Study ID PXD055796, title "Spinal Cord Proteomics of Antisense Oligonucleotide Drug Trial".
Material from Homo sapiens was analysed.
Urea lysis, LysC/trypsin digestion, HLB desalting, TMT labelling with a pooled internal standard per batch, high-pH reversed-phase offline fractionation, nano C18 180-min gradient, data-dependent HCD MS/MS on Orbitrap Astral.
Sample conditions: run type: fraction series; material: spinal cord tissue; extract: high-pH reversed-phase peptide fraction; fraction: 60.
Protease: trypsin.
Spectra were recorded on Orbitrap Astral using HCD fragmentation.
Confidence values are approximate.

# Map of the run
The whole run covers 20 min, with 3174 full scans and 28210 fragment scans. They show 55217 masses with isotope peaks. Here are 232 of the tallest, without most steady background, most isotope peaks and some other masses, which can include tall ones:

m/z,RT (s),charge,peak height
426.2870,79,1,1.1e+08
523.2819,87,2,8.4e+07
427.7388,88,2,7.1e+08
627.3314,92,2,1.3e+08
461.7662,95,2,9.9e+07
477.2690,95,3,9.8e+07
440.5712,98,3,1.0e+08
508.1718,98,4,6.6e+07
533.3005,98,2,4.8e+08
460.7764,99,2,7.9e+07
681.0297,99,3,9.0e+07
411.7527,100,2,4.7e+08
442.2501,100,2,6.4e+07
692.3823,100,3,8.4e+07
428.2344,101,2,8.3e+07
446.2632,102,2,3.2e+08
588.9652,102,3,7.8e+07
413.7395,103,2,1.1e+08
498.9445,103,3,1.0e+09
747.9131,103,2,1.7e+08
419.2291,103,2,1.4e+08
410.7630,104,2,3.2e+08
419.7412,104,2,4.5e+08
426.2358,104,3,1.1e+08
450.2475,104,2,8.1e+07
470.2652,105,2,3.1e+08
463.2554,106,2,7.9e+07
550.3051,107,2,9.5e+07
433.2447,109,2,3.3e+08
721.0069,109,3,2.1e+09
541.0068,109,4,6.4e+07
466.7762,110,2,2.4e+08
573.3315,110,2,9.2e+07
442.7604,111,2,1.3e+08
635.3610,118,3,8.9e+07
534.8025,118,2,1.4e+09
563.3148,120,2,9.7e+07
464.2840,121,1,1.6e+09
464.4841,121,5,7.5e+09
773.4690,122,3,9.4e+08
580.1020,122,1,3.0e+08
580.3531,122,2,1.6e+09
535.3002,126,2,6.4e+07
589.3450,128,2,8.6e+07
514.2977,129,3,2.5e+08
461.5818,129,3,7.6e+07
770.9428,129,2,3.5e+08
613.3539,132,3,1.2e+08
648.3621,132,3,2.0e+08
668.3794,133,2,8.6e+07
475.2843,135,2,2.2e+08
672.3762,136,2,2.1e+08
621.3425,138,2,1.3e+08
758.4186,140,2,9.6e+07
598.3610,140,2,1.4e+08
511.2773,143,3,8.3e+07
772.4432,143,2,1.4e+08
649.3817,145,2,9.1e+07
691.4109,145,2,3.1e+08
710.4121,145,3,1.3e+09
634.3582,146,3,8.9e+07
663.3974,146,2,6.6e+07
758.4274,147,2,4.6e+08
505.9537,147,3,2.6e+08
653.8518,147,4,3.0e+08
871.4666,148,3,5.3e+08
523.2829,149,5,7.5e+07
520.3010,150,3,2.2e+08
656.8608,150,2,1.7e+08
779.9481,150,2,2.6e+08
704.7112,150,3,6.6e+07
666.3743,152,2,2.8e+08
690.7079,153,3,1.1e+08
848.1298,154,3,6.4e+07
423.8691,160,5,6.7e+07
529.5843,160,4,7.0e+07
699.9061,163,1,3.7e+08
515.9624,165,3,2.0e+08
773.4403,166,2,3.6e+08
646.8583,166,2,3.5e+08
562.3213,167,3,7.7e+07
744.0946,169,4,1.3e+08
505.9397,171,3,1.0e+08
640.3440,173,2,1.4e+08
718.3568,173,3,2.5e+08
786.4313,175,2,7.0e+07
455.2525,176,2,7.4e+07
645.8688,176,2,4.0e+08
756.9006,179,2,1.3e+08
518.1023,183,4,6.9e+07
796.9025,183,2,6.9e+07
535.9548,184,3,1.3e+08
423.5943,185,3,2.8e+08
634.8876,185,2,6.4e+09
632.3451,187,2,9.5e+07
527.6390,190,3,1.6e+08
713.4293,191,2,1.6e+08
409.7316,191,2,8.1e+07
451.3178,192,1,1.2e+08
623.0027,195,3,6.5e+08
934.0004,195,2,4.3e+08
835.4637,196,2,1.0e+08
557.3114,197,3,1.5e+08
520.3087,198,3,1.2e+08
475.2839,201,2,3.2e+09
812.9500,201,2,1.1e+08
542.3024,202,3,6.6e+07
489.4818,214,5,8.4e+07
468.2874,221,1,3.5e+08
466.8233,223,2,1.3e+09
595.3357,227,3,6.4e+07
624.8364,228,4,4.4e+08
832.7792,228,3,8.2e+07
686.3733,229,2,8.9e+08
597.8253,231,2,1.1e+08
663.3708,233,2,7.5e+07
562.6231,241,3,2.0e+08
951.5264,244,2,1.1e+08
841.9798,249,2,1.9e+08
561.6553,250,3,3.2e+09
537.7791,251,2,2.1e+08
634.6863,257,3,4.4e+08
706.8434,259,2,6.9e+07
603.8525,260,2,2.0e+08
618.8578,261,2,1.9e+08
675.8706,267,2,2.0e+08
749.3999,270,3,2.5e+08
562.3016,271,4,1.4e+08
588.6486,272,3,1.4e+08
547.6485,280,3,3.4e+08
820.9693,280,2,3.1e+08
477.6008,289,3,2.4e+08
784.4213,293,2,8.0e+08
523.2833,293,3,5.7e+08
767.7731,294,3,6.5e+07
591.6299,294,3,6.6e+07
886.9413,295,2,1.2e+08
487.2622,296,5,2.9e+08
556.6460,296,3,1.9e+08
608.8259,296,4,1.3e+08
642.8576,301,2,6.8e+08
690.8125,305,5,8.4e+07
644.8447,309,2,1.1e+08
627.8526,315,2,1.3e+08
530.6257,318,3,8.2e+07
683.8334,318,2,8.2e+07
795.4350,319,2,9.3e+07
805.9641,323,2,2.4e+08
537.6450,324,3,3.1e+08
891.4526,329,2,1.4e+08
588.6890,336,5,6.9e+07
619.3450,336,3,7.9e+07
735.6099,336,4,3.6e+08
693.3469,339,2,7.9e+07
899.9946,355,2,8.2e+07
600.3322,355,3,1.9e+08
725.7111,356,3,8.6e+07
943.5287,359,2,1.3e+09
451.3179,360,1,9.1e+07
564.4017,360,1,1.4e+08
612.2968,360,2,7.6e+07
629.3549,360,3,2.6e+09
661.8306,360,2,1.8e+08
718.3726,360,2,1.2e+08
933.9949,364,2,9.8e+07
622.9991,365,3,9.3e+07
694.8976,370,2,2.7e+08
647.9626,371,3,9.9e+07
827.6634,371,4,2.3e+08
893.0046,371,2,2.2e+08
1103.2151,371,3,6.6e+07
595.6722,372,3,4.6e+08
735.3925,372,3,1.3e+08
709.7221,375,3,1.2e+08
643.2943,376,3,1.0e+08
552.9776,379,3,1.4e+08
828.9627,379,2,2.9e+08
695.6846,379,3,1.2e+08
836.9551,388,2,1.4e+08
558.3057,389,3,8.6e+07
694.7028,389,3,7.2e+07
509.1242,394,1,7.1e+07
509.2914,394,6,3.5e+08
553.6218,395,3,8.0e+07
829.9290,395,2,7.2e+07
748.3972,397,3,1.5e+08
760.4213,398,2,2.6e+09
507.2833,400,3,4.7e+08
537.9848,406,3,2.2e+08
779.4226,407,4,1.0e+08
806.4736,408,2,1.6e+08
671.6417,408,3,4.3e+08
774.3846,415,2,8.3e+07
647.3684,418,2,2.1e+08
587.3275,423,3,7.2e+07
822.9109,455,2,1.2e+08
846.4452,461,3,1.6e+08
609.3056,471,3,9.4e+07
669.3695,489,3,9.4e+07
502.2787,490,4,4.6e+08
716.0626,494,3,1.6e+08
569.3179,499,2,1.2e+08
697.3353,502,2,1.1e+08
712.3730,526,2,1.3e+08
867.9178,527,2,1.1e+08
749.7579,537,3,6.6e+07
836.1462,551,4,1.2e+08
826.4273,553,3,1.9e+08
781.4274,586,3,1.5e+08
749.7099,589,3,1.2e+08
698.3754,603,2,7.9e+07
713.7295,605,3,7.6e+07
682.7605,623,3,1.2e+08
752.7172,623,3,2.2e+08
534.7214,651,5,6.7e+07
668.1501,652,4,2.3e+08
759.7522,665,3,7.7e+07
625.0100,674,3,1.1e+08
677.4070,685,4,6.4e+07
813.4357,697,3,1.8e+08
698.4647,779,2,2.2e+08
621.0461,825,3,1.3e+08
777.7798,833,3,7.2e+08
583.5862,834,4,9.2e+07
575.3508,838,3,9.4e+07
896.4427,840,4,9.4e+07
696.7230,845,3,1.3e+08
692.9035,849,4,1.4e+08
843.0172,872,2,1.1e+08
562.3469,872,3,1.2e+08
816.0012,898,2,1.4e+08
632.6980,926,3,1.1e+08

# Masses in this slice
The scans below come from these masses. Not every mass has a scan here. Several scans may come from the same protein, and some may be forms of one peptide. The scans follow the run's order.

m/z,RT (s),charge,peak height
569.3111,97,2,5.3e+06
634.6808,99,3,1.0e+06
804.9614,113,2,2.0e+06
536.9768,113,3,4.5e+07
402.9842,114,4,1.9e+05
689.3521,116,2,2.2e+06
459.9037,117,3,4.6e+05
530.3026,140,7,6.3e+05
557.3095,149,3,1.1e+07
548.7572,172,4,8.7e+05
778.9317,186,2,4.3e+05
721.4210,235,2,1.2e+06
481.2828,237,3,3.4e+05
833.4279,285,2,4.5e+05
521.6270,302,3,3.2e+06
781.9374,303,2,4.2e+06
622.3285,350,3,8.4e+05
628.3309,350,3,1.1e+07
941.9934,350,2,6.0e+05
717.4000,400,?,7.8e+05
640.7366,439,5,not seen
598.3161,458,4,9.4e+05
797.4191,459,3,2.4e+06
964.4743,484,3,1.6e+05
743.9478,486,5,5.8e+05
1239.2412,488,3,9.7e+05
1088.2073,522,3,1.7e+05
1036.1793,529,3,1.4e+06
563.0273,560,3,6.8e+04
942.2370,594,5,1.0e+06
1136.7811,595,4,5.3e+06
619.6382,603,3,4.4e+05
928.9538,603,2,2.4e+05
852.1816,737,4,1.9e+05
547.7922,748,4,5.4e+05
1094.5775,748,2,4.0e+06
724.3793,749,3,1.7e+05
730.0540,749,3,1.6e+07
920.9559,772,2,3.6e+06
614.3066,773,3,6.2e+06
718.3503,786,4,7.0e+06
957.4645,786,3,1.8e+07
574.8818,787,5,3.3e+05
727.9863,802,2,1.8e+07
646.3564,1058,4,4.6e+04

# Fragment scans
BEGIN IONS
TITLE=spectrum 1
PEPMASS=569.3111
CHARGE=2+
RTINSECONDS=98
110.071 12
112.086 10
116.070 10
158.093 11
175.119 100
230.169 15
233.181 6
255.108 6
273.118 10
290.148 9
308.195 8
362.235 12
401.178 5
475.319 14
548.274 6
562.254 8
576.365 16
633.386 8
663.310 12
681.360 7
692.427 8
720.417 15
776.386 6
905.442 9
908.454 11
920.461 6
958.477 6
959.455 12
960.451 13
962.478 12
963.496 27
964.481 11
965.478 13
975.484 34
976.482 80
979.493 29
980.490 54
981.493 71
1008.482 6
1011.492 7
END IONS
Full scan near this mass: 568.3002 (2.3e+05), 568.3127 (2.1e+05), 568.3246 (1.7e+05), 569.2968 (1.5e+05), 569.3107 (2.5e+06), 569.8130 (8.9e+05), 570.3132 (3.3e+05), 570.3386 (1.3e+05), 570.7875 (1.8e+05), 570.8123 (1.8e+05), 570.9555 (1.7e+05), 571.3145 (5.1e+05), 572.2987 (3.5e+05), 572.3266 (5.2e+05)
Peak annotations: 112.086 -> Imm-R-NH3; 158.093 -> y1-NH3; 175.119 -> y1; 273.118 -> y2-NH3; 290.148 -> y2; 362.235 -> b1; 401.178 -> y3-NH3; 475.319 -> b2; 562.254 -> y5; 576.365 -> b3; 633.386 -> b4; 663.310 -> y6; 692.427 -> a5; 720.417 -> b5; 776.386 -> y7; 963.496 -> b7
Candidate sequences:
* (+304.21)-GLTGSQDR	confident, 99%
Protein: Ubiquitin-like modifier-activating enzyme 1 (UBA1, P22314)

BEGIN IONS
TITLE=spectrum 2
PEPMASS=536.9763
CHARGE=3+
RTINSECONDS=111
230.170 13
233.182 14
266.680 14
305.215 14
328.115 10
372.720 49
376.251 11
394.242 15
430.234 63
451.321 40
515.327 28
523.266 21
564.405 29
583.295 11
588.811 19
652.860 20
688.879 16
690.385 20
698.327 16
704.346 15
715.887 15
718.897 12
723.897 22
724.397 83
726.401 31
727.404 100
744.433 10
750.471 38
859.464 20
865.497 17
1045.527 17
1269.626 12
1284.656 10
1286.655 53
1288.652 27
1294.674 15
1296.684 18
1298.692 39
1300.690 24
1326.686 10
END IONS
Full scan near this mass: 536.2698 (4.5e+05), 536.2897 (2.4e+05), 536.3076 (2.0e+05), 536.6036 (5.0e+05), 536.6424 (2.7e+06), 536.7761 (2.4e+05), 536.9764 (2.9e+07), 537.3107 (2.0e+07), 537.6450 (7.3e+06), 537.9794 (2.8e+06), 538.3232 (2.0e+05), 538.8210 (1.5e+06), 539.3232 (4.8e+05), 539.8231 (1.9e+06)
Peak annotations: 266.680 -> b2^2; 305.215 -> intact tag; 328.115 -> PDD internal; 372.720 -> b4^2; 376.251 -> b1; 430.234 -> b5^2; 451.321 -> y1; 515.327 -> b2-NH3; 523.266 -> b7^2; 564.405 -> y2; 727.404 -> b4-NH3; 744.433 -> b4; 750.471 -> y4; 859.464 -> b5; 865.497 -> y5; 1045.527 -> b7
Candidate sequences:
* (+304.21)-ARPDDGELK(+304.21)	confident, 99%
Protein: Acyl-CoA-binding domain-containing protein 7 (ACBD7, Q8N6N7)

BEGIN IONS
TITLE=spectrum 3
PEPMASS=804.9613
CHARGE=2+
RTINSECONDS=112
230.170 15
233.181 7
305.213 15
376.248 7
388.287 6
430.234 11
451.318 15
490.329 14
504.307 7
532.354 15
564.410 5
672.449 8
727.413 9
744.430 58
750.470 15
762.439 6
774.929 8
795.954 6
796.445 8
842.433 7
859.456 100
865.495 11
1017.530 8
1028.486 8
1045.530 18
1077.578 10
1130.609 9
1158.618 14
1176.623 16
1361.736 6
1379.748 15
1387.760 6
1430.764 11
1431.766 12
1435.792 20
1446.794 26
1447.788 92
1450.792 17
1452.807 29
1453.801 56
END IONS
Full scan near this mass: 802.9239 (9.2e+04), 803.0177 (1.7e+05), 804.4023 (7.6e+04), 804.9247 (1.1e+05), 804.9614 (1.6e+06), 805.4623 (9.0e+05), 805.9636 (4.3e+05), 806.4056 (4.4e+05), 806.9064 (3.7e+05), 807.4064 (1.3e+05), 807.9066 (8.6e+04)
Same neutral mass as scan 2, in a different charge state and at about the same time. Recurring here: scan 2's b4, b5, b5^2, b7, y1, y2, y4 and y5.
Peak annotations: 305.213 -> intact tag; 376.248 -> b1; 430.234 -> b5^2; 451.318 -> y1; 532.354 -> b2; 564.410 -> y2; 727.413 -> b4-NH3; 744.430 -> b4; 750.470 -> y4; 795.954 -> precursor-H2O^2; 796.445 -> precursor-NH3^2; 842.433 -> b5-NH3; 859.456 -> b5; 865.495 -> y5; 1017.530 -> a7; 1028.486 -> b7-NH3; 1045.530 -> b7; 1077.578 -> y7; 1130.609 -> a8; 1158.618 -> b8
Candidate sequences:
* (+304.21)-ARPDDGELK(+304.21)	confident, 99%
Protein: Acyl-CoA-binding domain-containing protein 7 (ACBD7, Q8N6N7)

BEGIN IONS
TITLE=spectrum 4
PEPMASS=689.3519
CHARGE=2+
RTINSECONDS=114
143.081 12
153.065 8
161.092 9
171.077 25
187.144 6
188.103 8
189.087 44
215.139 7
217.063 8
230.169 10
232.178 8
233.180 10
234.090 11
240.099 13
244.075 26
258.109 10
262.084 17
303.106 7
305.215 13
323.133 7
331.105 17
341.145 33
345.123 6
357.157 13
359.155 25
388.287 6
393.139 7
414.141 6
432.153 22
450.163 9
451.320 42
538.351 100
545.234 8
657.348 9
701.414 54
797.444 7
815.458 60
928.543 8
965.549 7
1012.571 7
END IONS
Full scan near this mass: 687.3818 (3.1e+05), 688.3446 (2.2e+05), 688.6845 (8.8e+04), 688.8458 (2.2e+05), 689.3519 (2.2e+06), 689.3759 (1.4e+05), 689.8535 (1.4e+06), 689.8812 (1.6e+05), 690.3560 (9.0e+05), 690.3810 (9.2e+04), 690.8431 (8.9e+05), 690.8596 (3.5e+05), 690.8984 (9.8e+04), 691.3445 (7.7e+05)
Peak annotations: 161.092 -> a2; 171.077 -> b2-H2O; 187.144 -> TI-CO internal; 189.087 -> b2; 215.139 -> TI internal; 234.090 -> TC(+57.02)-CO internal; 244.075 -> TC(+57.02)-H2O internal; 262.084 -> TC(+57.02) internal; 305.215 -> intact tag; 331.105 -> b3-H2O; 432.153 -> b4-H2O; 450.163 -> b4; 451.320 -> y1; 538.351 -> y2; 545.234 -> b5-H2O; 701.414 -> y3; 797.444 -> y4-H2O; 815.458 -> y4; 928.543 -> y5; 1012.571 -> y6-NH3
Candidate sequences:
* STC(+57.02)TINYSK(+304.21)	confident, 99%
Protein: Alpha-aminoadipic semialdehyde dehydrogenase (ALDH7A1, P49419)

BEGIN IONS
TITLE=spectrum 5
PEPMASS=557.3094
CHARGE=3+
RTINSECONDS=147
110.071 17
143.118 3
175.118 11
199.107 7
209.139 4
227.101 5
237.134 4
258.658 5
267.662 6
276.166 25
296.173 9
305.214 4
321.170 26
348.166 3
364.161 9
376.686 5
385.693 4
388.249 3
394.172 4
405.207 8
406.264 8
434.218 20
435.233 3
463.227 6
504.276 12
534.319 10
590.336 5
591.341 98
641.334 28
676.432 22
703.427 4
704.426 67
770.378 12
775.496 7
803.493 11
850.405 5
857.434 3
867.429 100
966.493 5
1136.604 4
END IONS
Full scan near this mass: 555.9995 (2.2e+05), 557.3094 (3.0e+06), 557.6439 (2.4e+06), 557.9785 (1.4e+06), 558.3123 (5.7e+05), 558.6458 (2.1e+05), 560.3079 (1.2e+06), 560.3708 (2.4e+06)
Peak annotations: 110.071 -> Imm-H; 175.118 -> y1; 199.107 -> PE-CO internal; 209.139 -> HV-CO internal; 227.101 -> PE internal; 237.134 -> HV internal; 276.166 -> y2; 305.214 -> intact tag; 321.170 -> y5^2; 364.161 -> PEH internal; 376.686 -> y6-H2O^2; 385.693 -> y6^2; 405.207 -> y3; 406.264 -> b1; 434.218 -> y7^2; 463.227 -> VPEH internal; 504.276 -> y4; 534.319 -> b2; 591.341 -> b3; 641.334 -> y5; 676.432 -> a4; 704.426 -> b4; 770.378 -> y6; 775.496 -> a5; 803.493 -> b5; 850.405 -> y7-NH3; 867.429 -> y7; 966.493 -> y8; 1136.604 -> y10
Candidate sequences:
* (+304.21)-TQGLVPEHVETR	confident, 99%
Protein: Myoferlin (MYOF, Q9NZM1) (or a close relative)

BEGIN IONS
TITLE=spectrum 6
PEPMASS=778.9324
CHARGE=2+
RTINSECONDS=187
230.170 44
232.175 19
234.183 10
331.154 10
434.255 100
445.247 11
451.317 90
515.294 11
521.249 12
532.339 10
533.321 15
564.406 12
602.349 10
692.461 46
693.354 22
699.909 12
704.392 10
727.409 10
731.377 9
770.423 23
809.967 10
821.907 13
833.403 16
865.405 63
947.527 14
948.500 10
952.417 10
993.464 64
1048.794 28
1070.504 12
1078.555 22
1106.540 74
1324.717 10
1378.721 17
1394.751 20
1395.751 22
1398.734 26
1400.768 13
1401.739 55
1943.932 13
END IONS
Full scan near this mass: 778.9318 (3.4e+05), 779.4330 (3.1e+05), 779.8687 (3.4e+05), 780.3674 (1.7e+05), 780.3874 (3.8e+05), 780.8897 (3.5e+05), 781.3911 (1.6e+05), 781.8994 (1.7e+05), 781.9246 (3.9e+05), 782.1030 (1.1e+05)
Peak annotations: 434.255 -> b1; 451.317 -> y1; 533.321 -> b2; 564.406 -> y2; 692.461 -> y3; 693.354 -> b3; 770.423 -> precursor-NH3^2; 865.405 -> b5; 993.464 -> b6; 1078.555 -> a7; 1106.540 -> b7
Candidate sequences:
* (+304.21)-EVC(+57.02)GDQIK(+304.21)	confident, 99%
Protein: Isoform 3 of Seipin (BSCL2, Q96G97-4)

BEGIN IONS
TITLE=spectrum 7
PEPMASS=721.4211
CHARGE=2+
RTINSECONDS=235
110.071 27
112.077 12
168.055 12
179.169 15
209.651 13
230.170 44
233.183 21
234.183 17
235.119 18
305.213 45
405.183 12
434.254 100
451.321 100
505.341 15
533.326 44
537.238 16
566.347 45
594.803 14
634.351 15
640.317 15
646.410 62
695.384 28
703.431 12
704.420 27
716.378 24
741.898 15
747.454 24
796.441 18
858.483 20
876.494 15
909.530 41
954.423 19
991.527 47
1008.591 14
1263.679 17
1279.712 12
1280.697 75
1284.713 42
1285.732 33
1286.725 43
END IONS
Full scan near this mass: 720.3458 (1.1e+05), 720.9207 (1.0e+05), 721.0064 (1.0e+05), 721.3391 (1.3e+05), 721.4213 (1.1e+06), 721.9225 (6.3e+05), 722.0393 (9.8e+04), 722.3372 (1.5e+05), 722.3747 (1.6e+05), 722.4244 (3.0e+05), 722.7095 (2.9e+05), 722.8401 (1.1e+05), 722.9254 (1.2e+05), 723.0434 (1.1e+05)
Peak annotations: 305.213 -> intact tag; 434.254 -> b1; 451.321 -> y1; 533.326 -> b2; 566.347 -> y2; 646.410 -> b3; 695.384 -> y3; 747.454 -> b4; 796.441 -> y4; 858.483 -> b5-H2O; 876.494 -> b5; 909.530 -> y5; 991.527 -> b6; 1008.591 -> y6
Candidate sequences:
* (+304.21)-EVLTEDK(+304.21)	confident, 99%
Protein: Ubiquitin-like modifier-activating enzyme 1 (UBA1, P22314)

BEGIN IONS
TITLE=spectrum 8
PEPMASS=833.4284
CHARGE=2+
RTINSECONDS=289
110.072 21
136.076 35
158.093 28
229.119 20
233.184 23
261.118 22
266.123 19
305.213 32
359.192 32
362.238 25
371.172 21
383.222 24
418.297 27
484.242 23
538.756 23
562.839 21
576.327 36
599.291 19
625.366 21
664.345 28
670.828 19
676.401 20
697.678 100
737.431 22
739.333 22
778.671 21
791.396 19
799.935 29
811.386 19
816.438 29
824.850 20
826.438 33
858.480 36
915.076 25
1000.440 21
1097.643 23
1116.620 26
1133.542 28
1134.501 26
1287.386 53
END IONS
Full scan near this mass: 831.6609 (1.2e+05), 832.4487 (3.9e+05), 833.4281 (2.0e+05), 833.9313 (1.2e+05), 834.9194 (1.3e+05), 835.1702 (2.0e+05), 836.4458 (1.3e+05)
Peak annotations: 158.093 -> y1-NH3; 305.213 -> intact tag; 418.297 -> b1; 858.480 -> y8; 1133.542 -> y10
Candidate sequences:
* (+304.21)-LDC(+57.02)DANTVNLAR	likely, 65%
Protein: E3 ubiquitin-protein ligase RNF146 (RNF146, Q9NTX7), if the peptide is right

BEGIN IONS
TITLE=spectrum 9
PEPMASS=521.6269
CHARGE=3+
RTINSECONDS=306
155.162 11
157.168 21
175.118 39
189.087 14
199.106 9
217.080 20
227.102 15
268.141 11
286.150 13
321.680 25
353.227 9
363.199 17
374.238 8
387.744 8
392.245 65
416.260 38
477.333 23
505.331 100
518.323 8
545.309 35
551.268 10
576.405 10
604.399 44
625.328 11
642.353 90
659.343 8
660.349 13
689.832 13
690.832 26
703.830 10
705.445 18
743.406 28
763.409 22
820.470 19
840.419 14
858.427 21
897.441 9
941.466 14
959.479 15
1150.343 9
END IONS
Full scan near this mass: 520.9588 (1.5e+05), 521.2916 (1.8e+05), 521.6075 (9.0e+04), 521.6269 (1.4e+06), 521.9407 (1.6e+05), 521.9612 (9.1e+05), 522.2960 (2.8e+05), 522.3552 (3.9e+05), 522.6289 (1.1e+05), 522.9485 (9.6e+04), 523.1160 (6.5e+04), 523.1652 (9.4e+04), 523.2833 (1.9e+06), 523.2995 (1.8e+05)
Peak annotations: 175.118 -> y1; 189.087 -> TD-CO internal; 199.106 -> TP internal; 217.080 -> TD internal; 227.102 -> PE internal; 286.150 -> y2-NH3; 321.680 -> y5^2; 363.199 -> y6-H2O^2; 392.245 -> b1; 416.260 -> y3; 477.333 -> a2; 505.331 -> b2; 545.309 -> y4; 576.405 -> a3; 604.399 -> b3; 625.328 -> y5-NH3; 642.353 -> y5; 705.445 -> b4; 743.406 -> y6; 820.470 -> b5; 840.419 -> y7-H2O; 858.427 -> y7; 941.466 -> y8-H2O; 959.479 -> y8
Candidate sequences:
* (+304.21)-SIVTDTPELQR	confident, 99%
Protein: Isoform 2 of Nebulette (NEBL, O76041-2)

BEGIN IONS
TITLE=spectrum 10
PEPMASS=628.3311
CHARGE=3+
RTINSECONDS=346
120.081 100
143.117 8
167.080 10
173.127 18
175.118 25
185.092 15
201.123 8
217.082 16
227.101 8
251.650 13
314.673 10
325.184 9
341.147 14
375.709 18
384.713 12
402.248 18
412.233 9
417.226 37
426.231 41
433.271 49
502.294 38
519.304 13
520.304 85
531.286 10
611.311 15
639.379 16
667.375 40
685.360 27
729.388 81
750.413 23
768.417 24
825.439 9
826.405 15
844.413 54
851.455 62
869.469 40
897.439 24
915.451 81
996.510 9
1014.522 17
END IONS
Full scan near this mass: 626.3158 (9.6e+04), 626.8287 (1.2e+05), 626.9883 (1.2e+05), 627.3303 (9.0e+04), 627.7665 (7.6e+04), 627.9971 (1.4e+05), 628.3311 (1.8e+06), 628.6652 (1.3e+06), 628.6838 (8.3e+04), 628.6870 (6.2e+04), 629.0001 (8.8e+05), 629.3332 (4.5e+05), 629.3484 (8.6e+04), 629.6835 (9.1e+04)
Peak annotations: 120.081 -> Imm-F; 173.127 -> TV-CO internal; 175.118 -> y1; 201.123 -> TV internal; 217.082 -> DT internal; 227.101 -> PE internal; 314.673 -> y5^2; 341.147 -> PEN internal; 402.248 -> y3; 433.271 -> b1; 502.294 -> b2-H2O; 520.304 -> b2; 531.286 -> y4; 611.311 -> y5-NH3; 639.379 -> a3; 667.375 -> b3; 729.388 -> y6; 750.413 -> b4-H2O; 768.417 -> b4; 826.405 -> y7-H2O; 844.413 -> y7; 851.455 -> b5-H2O; 869.469 -> b5; 897.439 -> y8-H2O; 915.451 -> y8; 996.510 -> y9-H2O; 1014.522 -> y9
Candidate sequences:
* (+304.21)-QSFTTVADTPENLR	confident, 99%
Protein: Isoform 2 of Nebulette (NEBL, O76041-2)

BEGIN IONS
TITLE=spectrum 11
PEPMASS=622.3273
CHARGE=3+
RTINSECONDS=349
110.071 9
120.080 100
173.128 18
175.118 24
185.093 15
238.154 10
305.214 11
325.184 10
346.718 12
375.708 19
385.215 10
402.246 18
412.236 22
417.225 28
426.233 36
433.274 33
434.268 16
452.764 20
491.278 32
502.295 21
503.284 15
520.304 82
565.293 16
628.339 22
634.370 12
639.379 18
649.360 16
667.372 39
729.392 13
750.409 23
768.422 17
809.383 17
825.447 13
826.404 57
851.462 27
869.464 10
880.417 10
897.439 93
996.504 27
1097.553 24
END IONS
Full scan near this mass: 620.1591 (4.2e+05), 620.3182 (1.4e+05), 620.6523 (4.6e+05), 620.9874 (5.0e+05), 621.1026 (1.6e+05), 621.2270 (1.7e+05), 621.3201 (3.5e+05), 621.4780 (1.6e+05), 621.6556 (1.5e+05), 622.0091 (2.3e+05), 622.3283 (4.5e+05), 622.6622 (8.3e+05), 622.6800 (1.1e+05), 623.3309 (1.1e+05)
Peak annotations: no ion series assigned
Candidate sequences: unidentified

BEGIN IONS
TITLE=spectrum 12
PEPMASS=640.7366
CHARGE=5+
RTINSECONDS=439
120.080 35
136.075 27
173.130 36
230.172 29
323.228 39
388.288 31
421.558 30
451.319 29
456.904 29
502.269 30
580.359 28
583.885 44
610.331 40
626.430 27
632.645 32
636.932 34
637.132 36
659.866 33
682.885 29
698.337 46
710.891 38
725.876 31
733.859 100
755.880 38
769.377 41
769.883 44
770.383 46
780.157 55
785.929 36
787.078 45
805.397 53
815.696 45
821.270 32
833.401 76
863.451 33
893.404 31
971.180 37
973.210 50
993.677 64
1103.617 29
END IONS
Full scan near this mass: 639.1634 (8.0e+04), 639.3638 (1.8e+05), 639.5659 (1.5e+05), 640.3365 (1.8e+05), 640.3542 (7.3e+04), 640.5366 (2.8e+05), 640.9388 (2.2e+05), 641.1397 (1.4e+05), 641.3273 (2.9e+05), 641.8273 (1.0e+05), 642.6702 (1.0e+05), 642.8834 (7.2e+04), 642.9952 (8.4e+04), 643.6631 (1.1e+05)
Peak annotations: 451.319 -> y1; 580.359 -> y2; 610.331 -> y8^2; 636.932 -> precursor-NH3^5; 637.132 -> precursor-NH3^5+i; 659.866 -> y9^2; 698.337 -> b9^2; 733.859 -> b10^2; 769.377 -> b11^2; 769.883 -> b11^2+i; 770.383 -> b11^2+2i; 833.401 -> b13^2
Candidate sequences:
* (+304.21)-SEEVTREEMAAAGLTVTVTHSNEK(+304.21) picked at isotope +2	probable, 90%
Protein: BAG family molecular chaperone regulator 1 (BAG1, Q99933)

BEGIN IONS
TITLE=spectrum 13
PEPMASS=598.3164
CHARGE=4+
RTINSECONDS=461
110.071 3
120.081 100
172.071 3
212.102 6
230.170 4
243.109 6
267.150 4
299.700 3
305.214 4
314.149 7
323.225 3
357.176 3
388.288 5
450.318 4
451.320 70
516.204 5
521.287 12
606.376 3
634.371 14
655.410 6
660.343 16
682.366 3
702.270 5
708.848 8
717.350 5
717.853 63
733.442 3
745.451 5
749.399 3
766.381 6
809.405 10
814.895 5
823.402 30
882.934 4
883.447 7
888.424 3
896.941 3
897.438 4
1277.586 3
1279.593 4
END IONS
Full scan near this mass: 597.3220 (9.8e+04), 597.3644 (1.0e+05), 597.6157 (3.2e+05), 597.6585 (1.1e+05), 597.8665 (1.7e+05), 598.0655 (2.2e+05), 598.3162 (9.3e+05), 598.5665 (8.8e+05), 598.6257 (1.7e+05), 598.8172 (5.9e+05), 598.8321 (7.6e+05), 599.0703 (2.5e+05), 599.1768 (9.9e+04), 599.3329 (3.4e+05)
Peak annotations: 120.081 -> Imm-F; 212.102 -> PN internal; 299.700 -> y2^2; 305.214 -> intact tag; 451.320 -> y1; 516.204 -> DRED internal; 521.287 -> b2; 606.376 -> a3; 634.371 -> b3; 660.343 -> b9^2; 708.848 -> b10-H2O^2; 717.853 -> b10^2; 733.442 -> b4; 745.451 -> y3; 766.381 -> b11^2; 814.895 -> b12-NH3^2; 823.402 -> b12^2; 888.424 -> b13-NH3^2; 896.941 -> b13^2; 897.438 -> b13^2+i
Candidate sequences:
* (+304.21)-SELVADREDDPNFFK(+304.21)	confident, 99%
Protein: Glutamate dehydrogenase 2, mitochondrial (GLUD2, P49448)

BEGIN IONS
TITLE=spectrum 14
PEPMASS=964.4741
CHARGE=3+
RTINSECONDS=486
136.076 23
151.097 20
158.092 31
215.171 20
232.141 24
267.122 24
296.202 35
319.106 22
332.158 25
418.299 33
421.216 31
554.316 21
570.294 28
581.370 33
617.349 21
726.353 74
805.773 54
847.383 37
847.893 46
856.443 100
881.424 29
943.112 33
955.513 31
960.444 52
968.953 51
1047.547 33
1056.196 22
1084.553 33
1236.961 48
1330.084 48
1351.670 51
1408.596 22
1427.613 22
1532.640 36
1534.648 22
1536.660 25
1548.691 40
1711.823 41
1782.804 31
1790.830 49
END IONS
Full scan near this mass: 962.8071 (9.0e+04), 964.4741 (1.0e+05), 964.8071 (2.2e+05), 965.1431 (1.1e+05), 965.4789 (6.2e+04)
Peak annotations: 319.106 -> C(+57.02)GT internal; 418.299 -> b1; 726.353 -> b9^2; 847.893 -> b11^2; 856.443 -> y5; 955.513 -> y6; 960.444 -> b13-NH3^2; 968.953 -> b13^2; 1047.547 -> b6; 1084.553 -> y7; 1548.691 -> b10-NH3; 1790.830 -> b12-NH3
Candidate sequences:
* (+304.21)-INRDDEMSWNEIEVC(+57.02)GTSK(+304.21)	probable, 90%
Protein: E3 ubiquitin-protein ligase TRIM36 (TRIM36, Q9NQ86)

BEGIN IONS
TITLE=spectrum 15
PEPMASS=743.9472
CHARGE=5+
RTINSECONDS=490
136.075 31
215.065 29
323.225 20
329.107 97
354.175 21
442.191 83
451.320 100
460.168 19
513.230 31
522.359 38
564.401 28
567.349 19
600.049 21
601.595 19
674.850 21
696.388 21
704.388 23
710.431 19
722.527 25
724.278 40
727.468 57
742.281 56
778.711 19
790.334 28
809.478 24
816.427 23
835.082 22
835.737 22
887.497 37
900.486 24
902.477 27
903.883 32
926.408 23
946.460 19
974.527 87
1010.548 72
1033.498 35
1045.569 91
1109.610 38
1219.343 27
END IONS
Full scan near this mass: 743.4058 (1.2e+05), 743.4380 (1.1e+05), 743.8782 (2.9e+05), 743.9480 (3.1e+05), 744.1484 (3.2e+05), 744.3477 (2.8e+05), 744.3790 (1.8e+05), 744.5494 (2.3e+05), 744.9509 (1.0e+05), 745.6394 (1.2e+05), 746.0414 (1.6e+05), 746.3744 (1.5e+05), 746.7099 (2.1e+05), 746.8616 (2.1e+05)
Peak annotations: 136.075 -> Imm-Y; 451.320 -> y1; 460.168 -> QEDS internal; 522.359 -> y2; 567.349 -> b2; 696.388 -> b3; 710.431 -> y4; 809.478 -> b4; 1010.548 -> b6; 1109.610 -> b7
Candidate sequences:
* (+304.21)-VYELSNVQEDSQPMC(+57.02)YSNC(+57.02)PDGQSTAK(+304.21)	probable, 90%
Protein: Intercellular adhesion molecule 1 (ICAM1, P05362)

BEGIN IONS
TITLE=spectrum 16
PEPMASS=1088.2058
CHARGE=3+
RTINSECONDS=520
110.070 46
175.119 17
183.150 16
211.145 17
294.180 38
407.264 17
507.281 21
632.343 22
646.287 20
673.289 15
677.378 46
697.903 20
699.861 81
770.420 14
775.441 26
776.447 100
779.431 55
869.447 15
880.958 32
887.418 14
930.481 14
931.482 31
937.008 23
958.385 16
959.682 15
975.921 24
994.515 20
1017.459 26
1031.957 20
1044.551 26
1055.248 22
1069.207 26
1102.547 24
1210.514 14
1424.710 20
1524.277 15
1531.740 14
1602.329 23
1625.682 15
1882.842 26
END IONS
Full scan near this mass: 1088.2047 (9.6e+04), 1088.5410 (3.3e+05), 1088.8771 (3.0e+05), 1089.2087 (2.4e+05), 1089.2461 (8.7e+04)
Peak annotations: no ion series assigned
Candidate sequences: none found

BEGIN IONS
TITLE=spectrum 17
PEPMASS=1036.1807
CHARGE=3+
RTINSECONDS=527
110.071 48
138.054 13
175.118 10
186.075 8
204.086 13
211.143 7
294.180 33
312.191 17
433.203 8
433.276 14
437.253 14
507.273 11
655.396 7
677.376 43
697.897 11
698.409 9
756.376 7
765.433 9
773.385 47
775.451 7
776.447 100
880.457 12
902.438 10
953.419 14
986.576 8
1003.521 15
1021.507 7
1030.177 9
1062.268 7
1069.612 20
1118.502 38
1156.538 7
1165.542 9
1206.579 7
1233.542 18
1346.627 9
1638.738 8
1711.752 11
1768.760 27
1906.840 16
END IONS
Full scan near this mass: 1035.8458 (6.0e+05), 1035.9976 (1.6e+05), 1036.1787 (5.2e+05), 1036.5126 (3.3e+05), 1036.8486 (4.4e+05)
Peak annotations: 110.071 -> Imm-H; 175.118 -> y1; 211.143 -> PL internal; 294.180 -> PLT-H2O internal; 312.191 -> PLT internal; 507.273 -> b2; 677.376 -> b4; 697.897 -> b11^2; 756.376 -> y9-NH3; 773.385 -> y9; 776.447 -> b5; 880.457 -> b14^2; 902.438 -> y10; 953.419 -> y19^2; 986.576 -> b7; 1030.177 -> precursor-NH3^3; 1069.612 -> b8-H2O; 1118.502 -> y12; 1156.538 -> y23-H2O^2; 1165.542 -> y23^2; 1206.579 -> b20-H2O^2; 1233.542 -> y13; 1346.627 -> y14; 1711.752 -> y17; 1768.760 -> y18
Candidate sequences:
* (+304.21)-SDVAVPLTLHGYSDLDSEEPGTGGAASR picked at isotope +1	probable, 90%
Protein: MAP6 domain-containing protein 1 (MAP6D1, Q9H9H5)

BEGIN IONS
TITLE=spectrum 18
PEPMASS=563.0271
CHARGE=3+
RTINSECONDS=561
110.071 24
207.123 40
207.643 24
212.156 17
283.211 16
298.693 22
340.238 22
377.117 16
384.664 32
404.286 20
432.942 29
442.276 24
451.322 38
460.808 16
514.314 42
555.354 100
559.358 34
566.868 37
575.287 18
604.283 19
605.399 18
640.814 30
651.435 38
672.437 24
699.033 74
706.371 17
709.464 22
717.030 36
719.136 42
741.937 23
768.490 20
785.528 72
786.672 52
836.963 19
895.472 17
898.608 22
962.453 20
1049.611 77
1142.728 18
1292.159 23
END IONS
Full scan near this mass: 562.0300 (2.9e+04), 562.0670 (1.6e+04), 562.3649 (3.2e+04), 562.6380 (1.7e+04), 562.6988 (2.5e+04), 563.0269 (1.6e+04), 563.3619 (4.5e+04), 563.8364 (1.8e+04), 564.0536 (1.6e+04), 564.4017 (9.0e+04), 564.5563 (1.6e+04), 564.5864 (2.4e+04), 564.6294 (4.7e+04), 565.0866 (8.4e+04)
Peak annotations: 110.071 -> Imm-H; 442.276 -> b1; 555.354 -> b2; 559.358 -> y5; 566.868 -> y10^2; 672.437 -> y6; 768.490 -> y7-NH3; 785.528 -> y7; 898.608 -> y8
Candidate sequences:
* (+304.21)-HLPHILLGTLLR	confident, 99%
Protein: HAUS augmin-like complex subunit 5 (HAUS5, O94927)

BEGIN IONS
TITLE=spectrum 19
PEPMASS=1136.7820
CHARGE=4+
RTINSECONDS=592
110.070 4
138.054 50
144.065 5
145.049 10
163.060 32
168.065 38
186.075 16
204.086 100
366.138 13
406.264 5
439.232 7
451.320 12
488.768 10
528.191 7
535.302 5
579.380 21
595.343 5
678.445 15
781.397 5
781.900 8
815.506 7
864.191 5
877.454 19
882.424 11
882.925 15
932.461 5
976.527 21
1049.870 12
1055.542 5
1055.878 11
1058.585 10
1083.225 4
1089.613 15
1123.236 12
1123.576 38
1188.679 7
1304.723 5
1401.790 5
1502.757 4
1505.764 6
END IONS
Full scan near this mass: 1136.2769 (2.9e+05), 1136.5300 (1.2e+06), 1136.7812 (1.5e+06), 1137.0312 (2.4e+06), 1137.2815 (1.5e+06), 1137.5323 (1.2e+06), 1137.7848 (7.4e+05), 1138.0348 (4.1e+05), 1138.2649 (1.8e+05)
Peak annotations: 110.070 -> Imm-H; 138.054 -> HexNAc fragment; 144.065 -> HexNAc fragment; 168.065 -> HexNAc-2H2O; 186.075 -> HexNAc-H2O; 204.086 -> HexNAc; 366.138 -> HexHexNAc; 406.264 -> b1; 451.320 -> y1; 528.191 -> Hex2HexNAc; 535.302 -> b2; 579.380 -> y2; 678.445 -> y3; 781.397 -> y10^2; 781.900 -> y10^2+i; 815.506 -> y4; 877.454 -> b5; 882.424 -> y12^2; 882.925 -> y12^2+i; 976.527 -> b6; 1055.542 -> Y0^3; 1055.878 -> Y0^3+i; 1058.585 -> y6; 1089.613 -> b7; 1123.236 -> Y1^3; 1123.576 -> Y1^3+i; 1188.679 -> b8; 1401.790 -> b10
Candidate sequences:
* (+304.21)-TENLDVIVN(+1378.48)VSDTESWDQHVQK(+304.21) picked at isotope +1	probable, 90%
Protein: Sodium/potassium-transporting ATPase subunit beta-2 (ATP1B2, P14415)

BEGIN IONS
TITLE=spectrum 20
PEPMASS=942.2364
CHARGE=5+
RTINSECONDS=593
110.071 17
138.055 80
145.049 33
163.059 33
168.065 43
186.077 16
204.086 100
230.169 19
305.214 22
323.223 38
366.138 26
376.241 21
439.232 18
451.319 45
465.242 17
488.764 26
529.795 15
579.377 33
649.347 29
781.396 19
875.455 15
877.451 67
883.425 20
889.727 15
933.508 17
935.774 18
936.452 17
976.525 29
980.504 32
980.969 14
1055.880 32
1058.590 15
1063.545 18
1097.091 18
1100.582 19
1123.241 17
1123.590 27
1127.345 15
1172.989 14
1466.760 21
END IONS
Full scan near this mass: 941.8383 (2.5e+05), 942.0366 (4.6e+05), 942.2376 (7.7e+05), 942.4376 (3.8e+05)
Peak annotations: no ion series assigned
Candidate sequences: not identified

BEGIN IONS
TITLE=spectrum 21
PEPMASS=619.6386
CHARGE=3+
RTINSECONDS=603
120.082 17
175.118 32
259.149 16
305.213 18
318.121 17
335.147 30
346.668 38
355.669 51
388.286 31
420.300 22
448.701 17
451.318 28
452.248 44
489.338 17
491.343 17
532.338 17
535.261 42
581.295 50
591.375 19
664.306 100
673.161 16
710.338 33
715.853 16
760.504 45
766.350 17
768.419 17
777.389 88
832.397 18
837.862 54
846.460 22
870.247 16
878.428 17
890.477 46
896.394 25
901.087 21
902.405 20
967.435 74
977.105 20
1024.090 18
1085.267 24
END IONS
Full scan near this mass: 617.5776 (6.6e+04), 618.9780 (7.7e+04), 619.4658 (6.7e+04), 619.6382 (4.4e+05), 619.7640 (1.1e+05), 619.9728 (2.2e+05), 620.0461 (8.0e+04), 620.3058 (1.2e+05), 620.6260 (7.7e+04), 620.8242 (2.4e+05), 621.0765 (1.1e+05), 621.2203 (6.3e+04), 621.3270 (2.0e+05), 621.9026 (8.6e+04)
Peak annotations: 175.118 -> y1; 305.213 -> intact tag; 318.121 -> y2-NH3; 335.147 -> y2; 452.248 -> b1; 535.261 -> y4; 581.295 -> b2; 664.306 -> y5; 710.338 -> b3; 777.389 -> y6; 832.397 -> b5-CH4SO; 890.477 -> y7; 896.394 -> b5; 967.435 -> b6
Candidate sequences:
* (+304.21)-M(+15.99)EEADALIESLC(+57.02)R	confident, 99%
Protein: 26S proteasome non-ATPase regulatory subunit 1 (PSMD1, Q99460)

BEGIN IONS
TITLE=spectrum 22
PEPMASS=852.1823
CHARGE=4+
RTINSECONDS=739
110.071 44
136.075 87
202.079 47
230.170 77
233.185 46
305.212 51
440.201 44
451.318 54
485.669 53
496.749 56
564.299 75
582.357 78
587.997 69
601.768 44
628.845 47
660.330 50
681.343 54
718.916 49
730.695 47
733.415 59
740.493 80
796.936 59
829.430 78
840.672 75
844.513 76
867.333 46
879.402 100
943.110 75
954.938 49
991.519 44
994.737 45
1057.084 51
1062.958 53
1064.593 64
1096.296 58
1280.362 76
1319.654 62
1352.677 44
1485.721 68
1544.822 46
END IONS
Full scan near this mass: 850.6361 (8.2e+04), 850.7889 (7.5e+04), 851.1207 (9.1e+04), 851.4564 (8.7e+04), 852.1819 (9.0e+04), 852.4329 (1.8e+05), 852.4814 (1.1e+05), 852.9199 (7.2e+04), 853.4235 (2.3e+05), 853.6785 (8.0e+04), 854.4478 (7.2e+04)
Peak annotations: 110.071 -> Imm-H; 136.075 -> Imm-Y; 305.212 -> intact tag; 451.318 -> y1; 564.299 -> b3; 582.357 -> y2; 796.936 -> y11^2; 879.402 -> b6; 991.519 -> y14-NH3^2
Candidate sequences:
* (+304.21)-N(+0.98)GSEADIDEGLYSRQLYVLGHEAMK(+304.21) picked at isotope +1	unlikely, 35%
Protein: Ubiquitin-like modifier-activating enzyme 1 (UBA1, P22314), if the peptide is right

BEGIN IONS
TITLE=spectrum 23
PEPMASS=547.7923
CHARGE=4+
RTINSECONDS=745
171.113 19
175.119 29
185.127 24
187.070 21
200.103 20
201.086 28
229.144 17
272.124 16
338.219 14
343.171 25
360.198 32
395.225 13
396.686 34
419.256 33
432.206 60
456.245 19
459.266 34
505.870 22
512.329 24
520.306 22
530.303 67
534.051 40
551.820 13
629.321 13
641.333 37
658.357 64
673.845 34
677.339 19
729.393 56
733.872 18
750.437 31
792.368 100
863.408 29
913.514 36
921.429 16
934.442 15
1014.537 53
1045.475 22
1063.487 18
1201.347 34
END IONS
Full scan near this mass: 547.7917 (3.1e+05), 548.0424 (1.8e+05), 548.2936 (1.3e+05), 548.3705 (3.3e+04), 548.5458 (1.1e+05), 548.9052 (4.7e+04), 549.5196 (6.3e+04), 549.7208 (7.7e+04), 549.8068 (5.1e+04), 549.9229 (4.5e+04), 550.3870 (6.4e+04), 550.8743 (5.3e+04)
Peak annotations: 171.113 -> VA internal; 175.119 -> y1; 185.127 -> AL internal; 187.070 -> DA internal; 200.103 -> AQ internal; 201.086 -> AE internal; 272.124 -> AAE internal; 343.171 -> y3-NH3; 360.198 -> y3; 419.256 -> b1; 459.266 -> y4; 520.306 -> a2; 530.303 -> y5; 641.333 -> y6-NH3; 658.357 -> y6; 677.339 -> b3; 729.393 -> y7; 792.368 -> b4; 863.408 -> b5; 913.514 -> y9; 934.442 -> b6; 1045.475 -> b7-H2O; 1063.487 -> b7
Candidate sequences:
* (+304.21)-NEEDAAELVALAQAVNAR	confident, 99%
Protein: Ubiquitin-like modifier-activating enzyme 1 (UBA1, P22314)

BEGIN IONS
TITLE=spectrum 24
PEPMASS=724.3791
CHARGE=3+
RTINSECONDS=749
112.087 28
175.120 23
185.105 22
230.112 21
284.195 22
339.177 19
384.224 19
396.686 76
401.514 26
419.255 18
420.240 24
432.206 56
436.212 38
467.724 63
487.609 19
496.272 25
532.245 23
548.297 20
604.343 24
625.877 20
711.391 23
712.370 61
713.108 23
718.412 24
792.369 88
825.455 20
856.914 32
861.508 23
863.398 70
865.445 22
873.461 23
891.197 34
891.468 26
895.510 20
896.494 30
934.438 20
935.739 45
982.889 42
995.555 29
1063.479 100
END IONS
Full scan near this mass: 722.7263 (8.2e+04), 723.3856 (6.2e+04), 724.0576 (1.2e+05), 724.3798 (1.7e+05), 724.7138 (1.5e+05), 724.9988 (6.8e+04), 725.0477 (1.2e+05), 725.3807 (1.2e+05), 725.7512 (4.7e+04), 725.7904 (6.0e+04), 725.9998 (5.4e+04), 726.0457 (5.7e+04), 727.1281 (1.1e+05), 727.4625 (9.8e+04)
Relative to scan 23, this peptide measures about 17.02 Da lighter. Shared peaks include scan 23's b1, b4, b5, b6, b7 and y1. Shifted by that mass: that scan's y7 to 712.370, y9 to 896.494.
Peak annotations: 112.087 -> Imm-R-NH3; 175.120 -> y1; 284.195 -> LVA internal; 384.224 -> ALAQ internal; 419.255 -> b1; 548.297 -> b2; 712.370 -> y7; 792.369 -> b4; 825.455 -> y8; 863.398 -> b5; 896.494 -> y9; 934.438 -> b6; 995.555 -> y10; 1063.479 -> b7
Candidate sequences:
* (+304.21)-NEEDAAELVALAQAVN(-17.03)AR	possible, 55%
* (+304.21)-NEEDAAELVALAQ(-17.03)AVNAR	unlikely, 15%
Too few site-determining ions to place the modification firmly.
Protein: Ubiquitin-like modifier-activating enzyme 1 (UBA1, P22314), if the peptide is right

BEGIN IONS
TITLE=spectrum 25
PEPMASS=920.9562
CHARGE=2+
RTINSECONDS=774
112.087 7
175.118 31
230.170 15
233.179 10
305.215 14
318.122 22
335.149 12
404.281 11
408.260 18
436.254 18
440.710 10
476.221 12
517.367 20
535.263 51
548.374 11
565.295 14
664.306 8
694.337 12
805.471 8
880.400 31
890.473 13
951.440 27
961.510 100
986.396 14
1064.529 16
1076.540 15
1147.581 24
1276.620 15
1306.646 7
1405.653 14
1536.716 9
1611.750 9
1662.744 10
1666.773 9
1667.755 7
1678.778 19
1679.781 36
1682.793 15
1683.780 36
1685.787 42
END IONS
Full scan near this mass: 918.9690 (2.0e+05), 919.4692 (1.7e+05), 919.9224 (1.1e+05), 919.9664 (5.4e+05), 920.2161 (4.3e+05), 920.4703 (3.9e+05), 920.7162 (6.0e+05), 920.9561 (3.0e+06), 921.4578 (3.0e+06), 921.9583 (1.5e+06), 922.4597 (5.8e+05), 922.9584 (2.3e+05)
Against scan 21, this peptide measures about 16.00 Da lighter. Recurring here: scan 21's y1, y2, y4, y5 and y7. Moved by the same mass: that scan's b1 to 436.254, b2 to 565.295, b3 to 694.337, b5 to 880.400, b6 to 951.440.
Peak annotations: 112.087 -> Imm-R-NH3; 175.118 -> y1; 305.215 -> intact tag; 318.122 -> y2-NH3; 335.149 -> y2; 408.260 -> a1; 436.254 -> b1; 535.263 -> y4; 565.295 -> b2; 664.306 -> y5; 694.337 -> b3; 880.400 -> b5; 890.473 -> y7; 951.440 -> b6; 961.510 -> y8; 1064.529 -> b7; 1076.540 -> y9; 1147.581 -> y10; 1276.620 -> y11; 1306.646 -> b9; 1405.653 -> y12
Candidate sequences:
* (+304.21)-MEEADALIESLC(+57.02)R	confident, 99%
Protein: 26S proteasome non-ATPase regulatory subunit 1 (PSMD1, Q99460)

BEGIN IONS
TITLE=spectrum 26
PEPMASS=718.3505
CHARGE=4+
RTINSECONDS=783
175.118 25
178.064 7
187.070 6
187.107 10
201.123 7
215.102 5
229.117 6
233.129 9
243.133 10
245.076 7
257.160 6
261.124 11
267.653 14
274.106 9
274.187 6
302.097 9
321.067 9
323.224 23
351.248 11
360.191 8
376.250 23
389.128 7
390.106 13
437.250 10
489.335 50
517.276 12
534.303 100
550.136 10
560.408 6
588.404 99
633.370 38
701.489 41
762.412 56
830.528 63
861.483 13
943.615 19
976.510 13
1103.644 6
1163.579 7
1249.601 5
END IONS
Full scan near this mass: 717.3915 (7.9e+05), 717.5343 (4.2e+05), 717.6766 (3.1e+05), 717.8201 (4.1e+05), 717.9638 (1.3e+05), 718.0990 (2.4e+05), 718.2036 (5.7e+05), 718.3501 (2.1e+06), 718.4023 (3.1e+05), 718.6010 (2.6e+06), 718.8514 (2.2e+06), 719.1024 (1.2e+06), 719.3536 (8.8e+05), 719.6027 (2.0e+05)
Peak annotations: 175.118 -> y1; 187.070 -> GE internal; 187.107 -> DV-CO internal; 201.123 -> VE-CO internal; 215.102 -> DV internal; 229.117 -> VE internal; 233.129 -> PY-CO internal; 243.133 -> LE internal; 245.076 -> DE internal; 257.160 -> y2-NH3; 261.124 -> PY internal; 267.653 -> y4^2; 274.187 -> y2; 302.097 -> GED internal; 321.067 -> C(+57.02)C(+57.02) internal; 360.191 -> VPY internal; 376.250 -> b1; 389.128 -> DESG internal; 390.106 -> C(+57.02)ND internal; 437.250 -> y3; 489.335 -> b2; 517.276 -> y4-NH3; 534.303 -> y4; 550.136 -> C(+57.02)C(+57.02)ND internal; 560.408 -> a3; 588.404 -> b3; 633.370 -> y5; 701.489 -> b4; 762.412 -> y6; 830.528 -> b5; 861.483 -> y7; 943.615 -> b6; 976.510 -> y8; 1103.644 -> b7; 1249.601 -> y11
Candidate sequences:
* (+304.21)-ALVLELC(+57.02)C(+57.02)NDESGEDVEVPYVR	confident, 99%
Protein: Ubiquitin-like modifier-activating enzyme 1 (UBA1, P22314)

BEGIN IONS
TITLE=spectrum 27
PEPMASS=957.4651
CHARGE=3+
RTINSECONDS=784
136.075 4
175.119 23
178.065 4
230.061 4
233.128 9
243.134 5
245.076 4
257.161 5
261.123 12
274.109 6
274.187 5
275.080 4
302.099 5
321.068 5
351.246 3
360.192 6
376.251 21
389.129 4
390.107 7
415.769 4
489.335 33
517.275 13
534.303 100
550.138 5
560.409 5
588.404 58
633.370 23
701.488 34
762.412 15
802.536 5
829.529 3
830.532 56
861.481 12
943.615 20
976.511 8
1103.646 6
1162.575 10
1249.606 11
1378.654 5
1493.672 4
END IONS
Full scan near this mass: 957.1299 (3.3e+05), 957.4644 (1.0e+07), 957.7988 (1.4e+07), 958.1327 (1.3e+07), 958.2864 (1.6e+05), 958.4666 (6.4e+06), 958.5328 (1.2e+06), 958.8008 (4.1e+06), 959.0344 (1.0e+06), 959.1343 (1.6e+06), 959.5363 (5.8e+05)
The same neutral mass as scan 26, in a different charge state and at about the same time. Shared peaks include that scan's y1, y2, y4, y5, y6, y7, y8 and y11.
Peak annotations: 136.075 -> Imm-Y; 175.119 -> y1; 233.128 -> PY-CO internal; 243.134 -> LE internal; 245.076 -> DE internal; 257.161 -> y2-NH3; 261.123 -> PY internal; 274.187 -> y2; 275.080 -> C(+57.02)N internal; 302.099 -> GED internal; 321.068 -> C(+57.02)C(+57.02) internal; 360.192 -> VPY internal; 376.251 -> b1; 389.129 -> DESG internal; 390.107 -> C(+57.02)ND internal; 489.335 -> b2; 517.275 -> y4-NH3; 534.303 -> y4; 550.138 -> C(+57.02)C(+57.02)ND internal; 560.409 -> a3; 588.404 -> b3; 633.370 -> y5; 701.488 -> b4; 762.412 -> y6; 802.536 -> a5; 830.532 -> b5; 861.481 -> y7; 943.615 -> b6; 976.511 -> y8; 1103.646 -> b7; 1162.575 -> y10; 1249.606 -> y11; 1378.654 -> y12; 1493.672 -> y13
Candidate sequences:
* (+304.21)-ALVLELC(+57.02)C(+57.02)NDESGEDVEVPYVR	confident, 99%
Protein: Ubiquitin-like modifier-activating enzyme 1 (UBA1, P22314)

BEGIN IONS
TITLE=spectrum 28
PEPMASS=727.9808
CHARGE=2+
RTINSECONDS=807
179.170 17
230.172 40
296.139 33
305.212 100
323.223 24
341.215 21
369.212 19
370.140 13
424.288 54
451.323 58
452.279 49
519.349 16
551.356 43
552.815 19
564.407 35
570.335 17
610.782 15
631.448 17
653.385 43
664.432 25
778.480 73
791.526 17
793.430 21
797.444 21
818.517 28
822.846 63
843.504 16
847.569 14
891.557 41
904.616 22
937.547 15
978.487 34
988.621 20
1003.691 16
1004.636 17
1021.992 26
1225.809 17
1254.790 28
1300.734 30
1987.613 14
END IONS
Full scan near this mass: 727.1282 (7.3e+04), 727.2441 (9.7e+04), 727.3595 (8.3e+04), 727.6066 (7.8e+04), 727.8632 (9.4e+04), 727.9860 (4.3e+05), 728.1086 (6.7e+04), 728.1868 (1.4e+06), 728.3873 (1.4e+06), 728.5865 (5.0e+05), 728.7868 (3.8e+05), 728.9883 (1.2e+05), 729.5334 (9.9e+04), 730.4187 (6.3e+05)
Peak annotations: 305.212 -> intact tag; 424.288 -> a1; 451.323 -> y1; 452.279 -> b1; 551.356 -> b2; 564.407 -> y2; 664.432 -> b3; 778.480 -> b4; 791.526 -> y4; 891.557 -> b5; 904.616 -> y5; 1003.691 -> y6; 1004.636 -> b6
Candidate sequences:
* (+304.21)-FVLNLIK(+304.21)	confident, 99%
Protein: Ribosome biogenesis protein BRX1 homolog (BRIX1, Q8TDN6)

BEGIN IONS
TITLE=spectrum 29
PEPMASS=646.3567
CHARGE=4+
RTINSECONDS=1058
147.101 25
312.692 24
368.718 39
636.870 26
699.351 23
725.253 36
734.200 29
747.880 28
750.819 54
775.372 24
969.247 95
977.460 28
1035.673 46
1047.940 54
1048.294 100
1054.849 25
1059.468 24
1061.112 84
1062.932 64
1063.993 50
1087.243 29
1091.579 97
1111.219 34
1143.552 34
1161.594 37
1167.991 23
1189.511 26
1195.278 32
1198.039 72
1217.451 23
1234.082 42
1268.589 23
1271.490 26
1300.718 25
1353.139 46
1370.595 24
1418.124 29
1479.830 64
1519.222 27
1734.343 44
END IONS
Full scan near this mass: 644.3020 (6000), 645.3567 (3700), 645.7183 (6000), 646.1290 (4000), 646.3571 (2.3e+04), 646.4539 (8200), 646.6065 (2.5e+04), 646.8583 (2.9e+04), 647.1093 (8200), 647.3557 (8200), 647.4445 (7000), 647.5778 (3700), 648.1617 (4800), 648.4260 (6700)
Peak annotations: 312.692 -> y6^2
Candidate sequences:
* (+304.21)-NGFLNLALPFFGFSEPLAAPR	possible, 60%
Protein: Ubiquitin-like modifier-activating enzyme 1 (UBA1, P22314), if the peptide is right

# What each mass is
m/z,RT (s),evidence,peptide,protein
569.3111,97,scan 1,(+304.21)-GLTGSQDR,UBA1
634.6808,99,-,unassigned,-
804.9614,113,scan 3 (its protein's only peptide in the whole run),(+304.21)-ARPDDGELK(+304.21),ACBD7 (rests on one peptide)
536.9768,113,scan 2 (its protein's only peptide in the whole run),(+304.21)-ARPDDGELK(+304.21),ACBD7 (rests on one peptide)
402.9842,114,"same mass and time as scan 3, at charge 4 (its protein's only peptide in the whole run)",(+304.21)-ARPDDGELK(+304.21),ACBD7 (rests on one peptide)
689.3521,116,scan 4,STC(+57.02)TINYSK(+304.21),ALDH7A1
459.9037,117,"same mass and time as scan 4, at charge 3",STC(+57.02)TINYSK(+304.21),ALDH7A1
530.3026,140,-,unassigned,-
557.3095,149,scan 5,(+304.21)-TQGLVPEHVETR,MYOF (or a close relative)
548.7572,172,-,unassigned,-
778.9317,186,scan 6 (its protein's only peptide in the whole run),(+304.21)-EVC(+57.02)GDQIK(+304.21),BSCL2 (rests on one peptide)
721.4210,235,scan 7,(+304.21)-EVLTEDK(+304.21),UBA1
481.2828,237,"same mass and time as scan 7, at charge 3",(+304.21)-EVLTEDK(+304.21),UBA1
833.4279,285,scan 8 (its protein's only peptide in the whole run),(+304.21)-LDC(+57.02)DANTVNLAR (uncertain),"RNF146, if the peptide is right (rests on one peptide)"
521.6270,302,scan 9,(+304.21)-SIVTDTPELQR,NEBL
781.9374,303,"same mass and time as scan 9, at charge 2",(+304.21)-SIVTDTPELQR,NEBL
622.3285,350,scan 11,unassigned,-
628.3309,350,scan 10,(+304.21)-QSFTTVADTPENLR,NEBL
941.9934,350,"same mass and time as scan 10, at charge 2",(+304.21)-QSFTTVADTPENLR,NEBL
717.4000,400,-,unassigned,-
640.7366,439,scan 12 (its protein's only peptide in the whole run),(+304.21)-SEEVTREEMAAAGLTVTVTHSNEK(+304.21) picked at isotope +2,BAG1 (rests on one peptide)
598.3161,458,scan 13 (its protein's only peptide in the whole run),(+304.21)-SELVADREDDPNFFK(+304.21),GLUD2 (rests on one peptide)
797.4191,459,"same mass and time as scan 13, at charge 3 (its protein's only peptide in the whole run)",(+304.21)-SELVADREDDPNFFK(+304.21),GLUD2 (rests on one peptide)
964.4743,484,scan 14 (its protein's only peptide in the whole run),(+304.21)-INRDDEMSWNEIEVC(+57.02)GTSK(+304.21),TRIM36 (rests on one peptide)
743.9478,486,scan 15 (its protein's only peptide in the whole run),(+304.21)-VYELSNVQEDSQPMC(+57.02)YSNC(+57.02)PDGQSTAK(+304.21),ICAM1 (rests on one peptide)
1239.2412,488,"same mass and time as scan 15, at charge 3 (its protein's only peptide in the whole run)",(+304.21)-VYELSNVQEDSQPMC(+57.02)YSNC(+57.02)PDGQSTAK(+304.21),ICAM1 (rests on one peptide)
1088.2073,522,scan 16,unassigned,-
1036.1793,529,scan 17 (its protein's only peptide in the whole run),(+304.21)-SDVAVPLTLHGYSDLDSEEPGTGGAASR picked at isotope +1,MAP6D1 (rests on one peptide)
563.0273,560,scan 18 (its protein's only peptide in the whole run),(+304.21)-HLPHILLGTLLR,HAUS5 (rests on one peptide)
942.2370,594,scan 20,unassigned,-
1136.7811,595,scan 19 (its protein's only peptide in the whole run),(+304.21)-TENLDVIVN(+1378.48)VSDTESWDQHVQK(+304.21) picked at isotope +1,ATP1B2 (rests on one peptide)
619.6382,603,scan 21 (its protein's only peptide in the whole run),(+304.21)-M(+15.99)EEADALIESLC(+57.02)R,PSMD1 (rests on one peptide)
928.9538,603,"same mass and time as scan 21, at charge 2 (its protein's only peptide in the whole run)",(+304.21)-M(+15.99)EEADALIESLC(+57.02)R,PSMD1 (rests on one peptide)
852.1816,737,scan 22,(+304.21)-N(+0.98)GSEADIDEGLYSRQLYVLGHEAMK(+304.21) picked at isotope +1 (only a guess),"UBA1, if the peptide is right"
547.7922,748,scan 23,(+304.21)-NEEDAAELVALAQAVNAR,UBA1
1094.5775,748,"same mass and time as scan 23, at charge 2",(+304.21)-NEEDAAELVALAQAVNAR,UBA1
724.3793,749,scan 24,(+304.21)-NEEDAAELVALAQAVN(-17.03)AR (uncertain),"UBA1, if the peptide is right"
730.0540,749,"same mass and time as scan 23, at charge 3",(+304.21)-NEEDAAELVALAQAVNAR,UBA1
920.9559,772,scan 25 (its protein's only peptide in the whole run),(+304.21)-MEEADALIESLC(+57.02)R,PSMD1 (rests on one peptide)
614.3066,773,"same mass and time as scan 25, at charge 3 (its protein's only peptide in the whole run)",(+304.21)-MEEADALIESLC(+57.02)R,PSMD1 (rests on one peptide)
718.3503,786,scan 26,(+304.21)-ALVLELC(+57.02)C(+57.02)NDESGEDVEVPYVR,UBA1
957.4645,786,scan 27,(+304.21)-ALVLELC(+57.02)C(+57.02)NDESGEDVEVPYVR,UBA1
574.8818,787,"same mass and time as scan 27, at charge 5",(+304.21)-ALVLELC(+57.02)C(+57.02)NDESGEDVEVPYVR,UBA1
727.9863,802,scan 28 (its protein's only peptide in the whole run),(+304.21)-FVLNLIK(+304.21),BRIX1 (rests on one peptide)
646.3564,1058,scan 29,(+304.21)-NGFLNLALPFFGFSEPLAAPR (uncertain),"UBA1, if the peptide is right"

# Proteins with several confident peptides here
- Scans 1, 7, 23, 26 and 27: 4 peptides of Ubiquitin-like modifier-activating enzyme 1 (UBA1, P22314). These scans cover residues 351-368, 437-443, 777-784 and 1033-1054 of its 1058 residues. Scans 22, 24 and 29 may belong here too.
- Scans 9 and 10: 2 peptides of Isoform 2 of Nebulette (NEBL, O76041-2). These scans cover residues 60-73 and 99-109 of its 270 residues.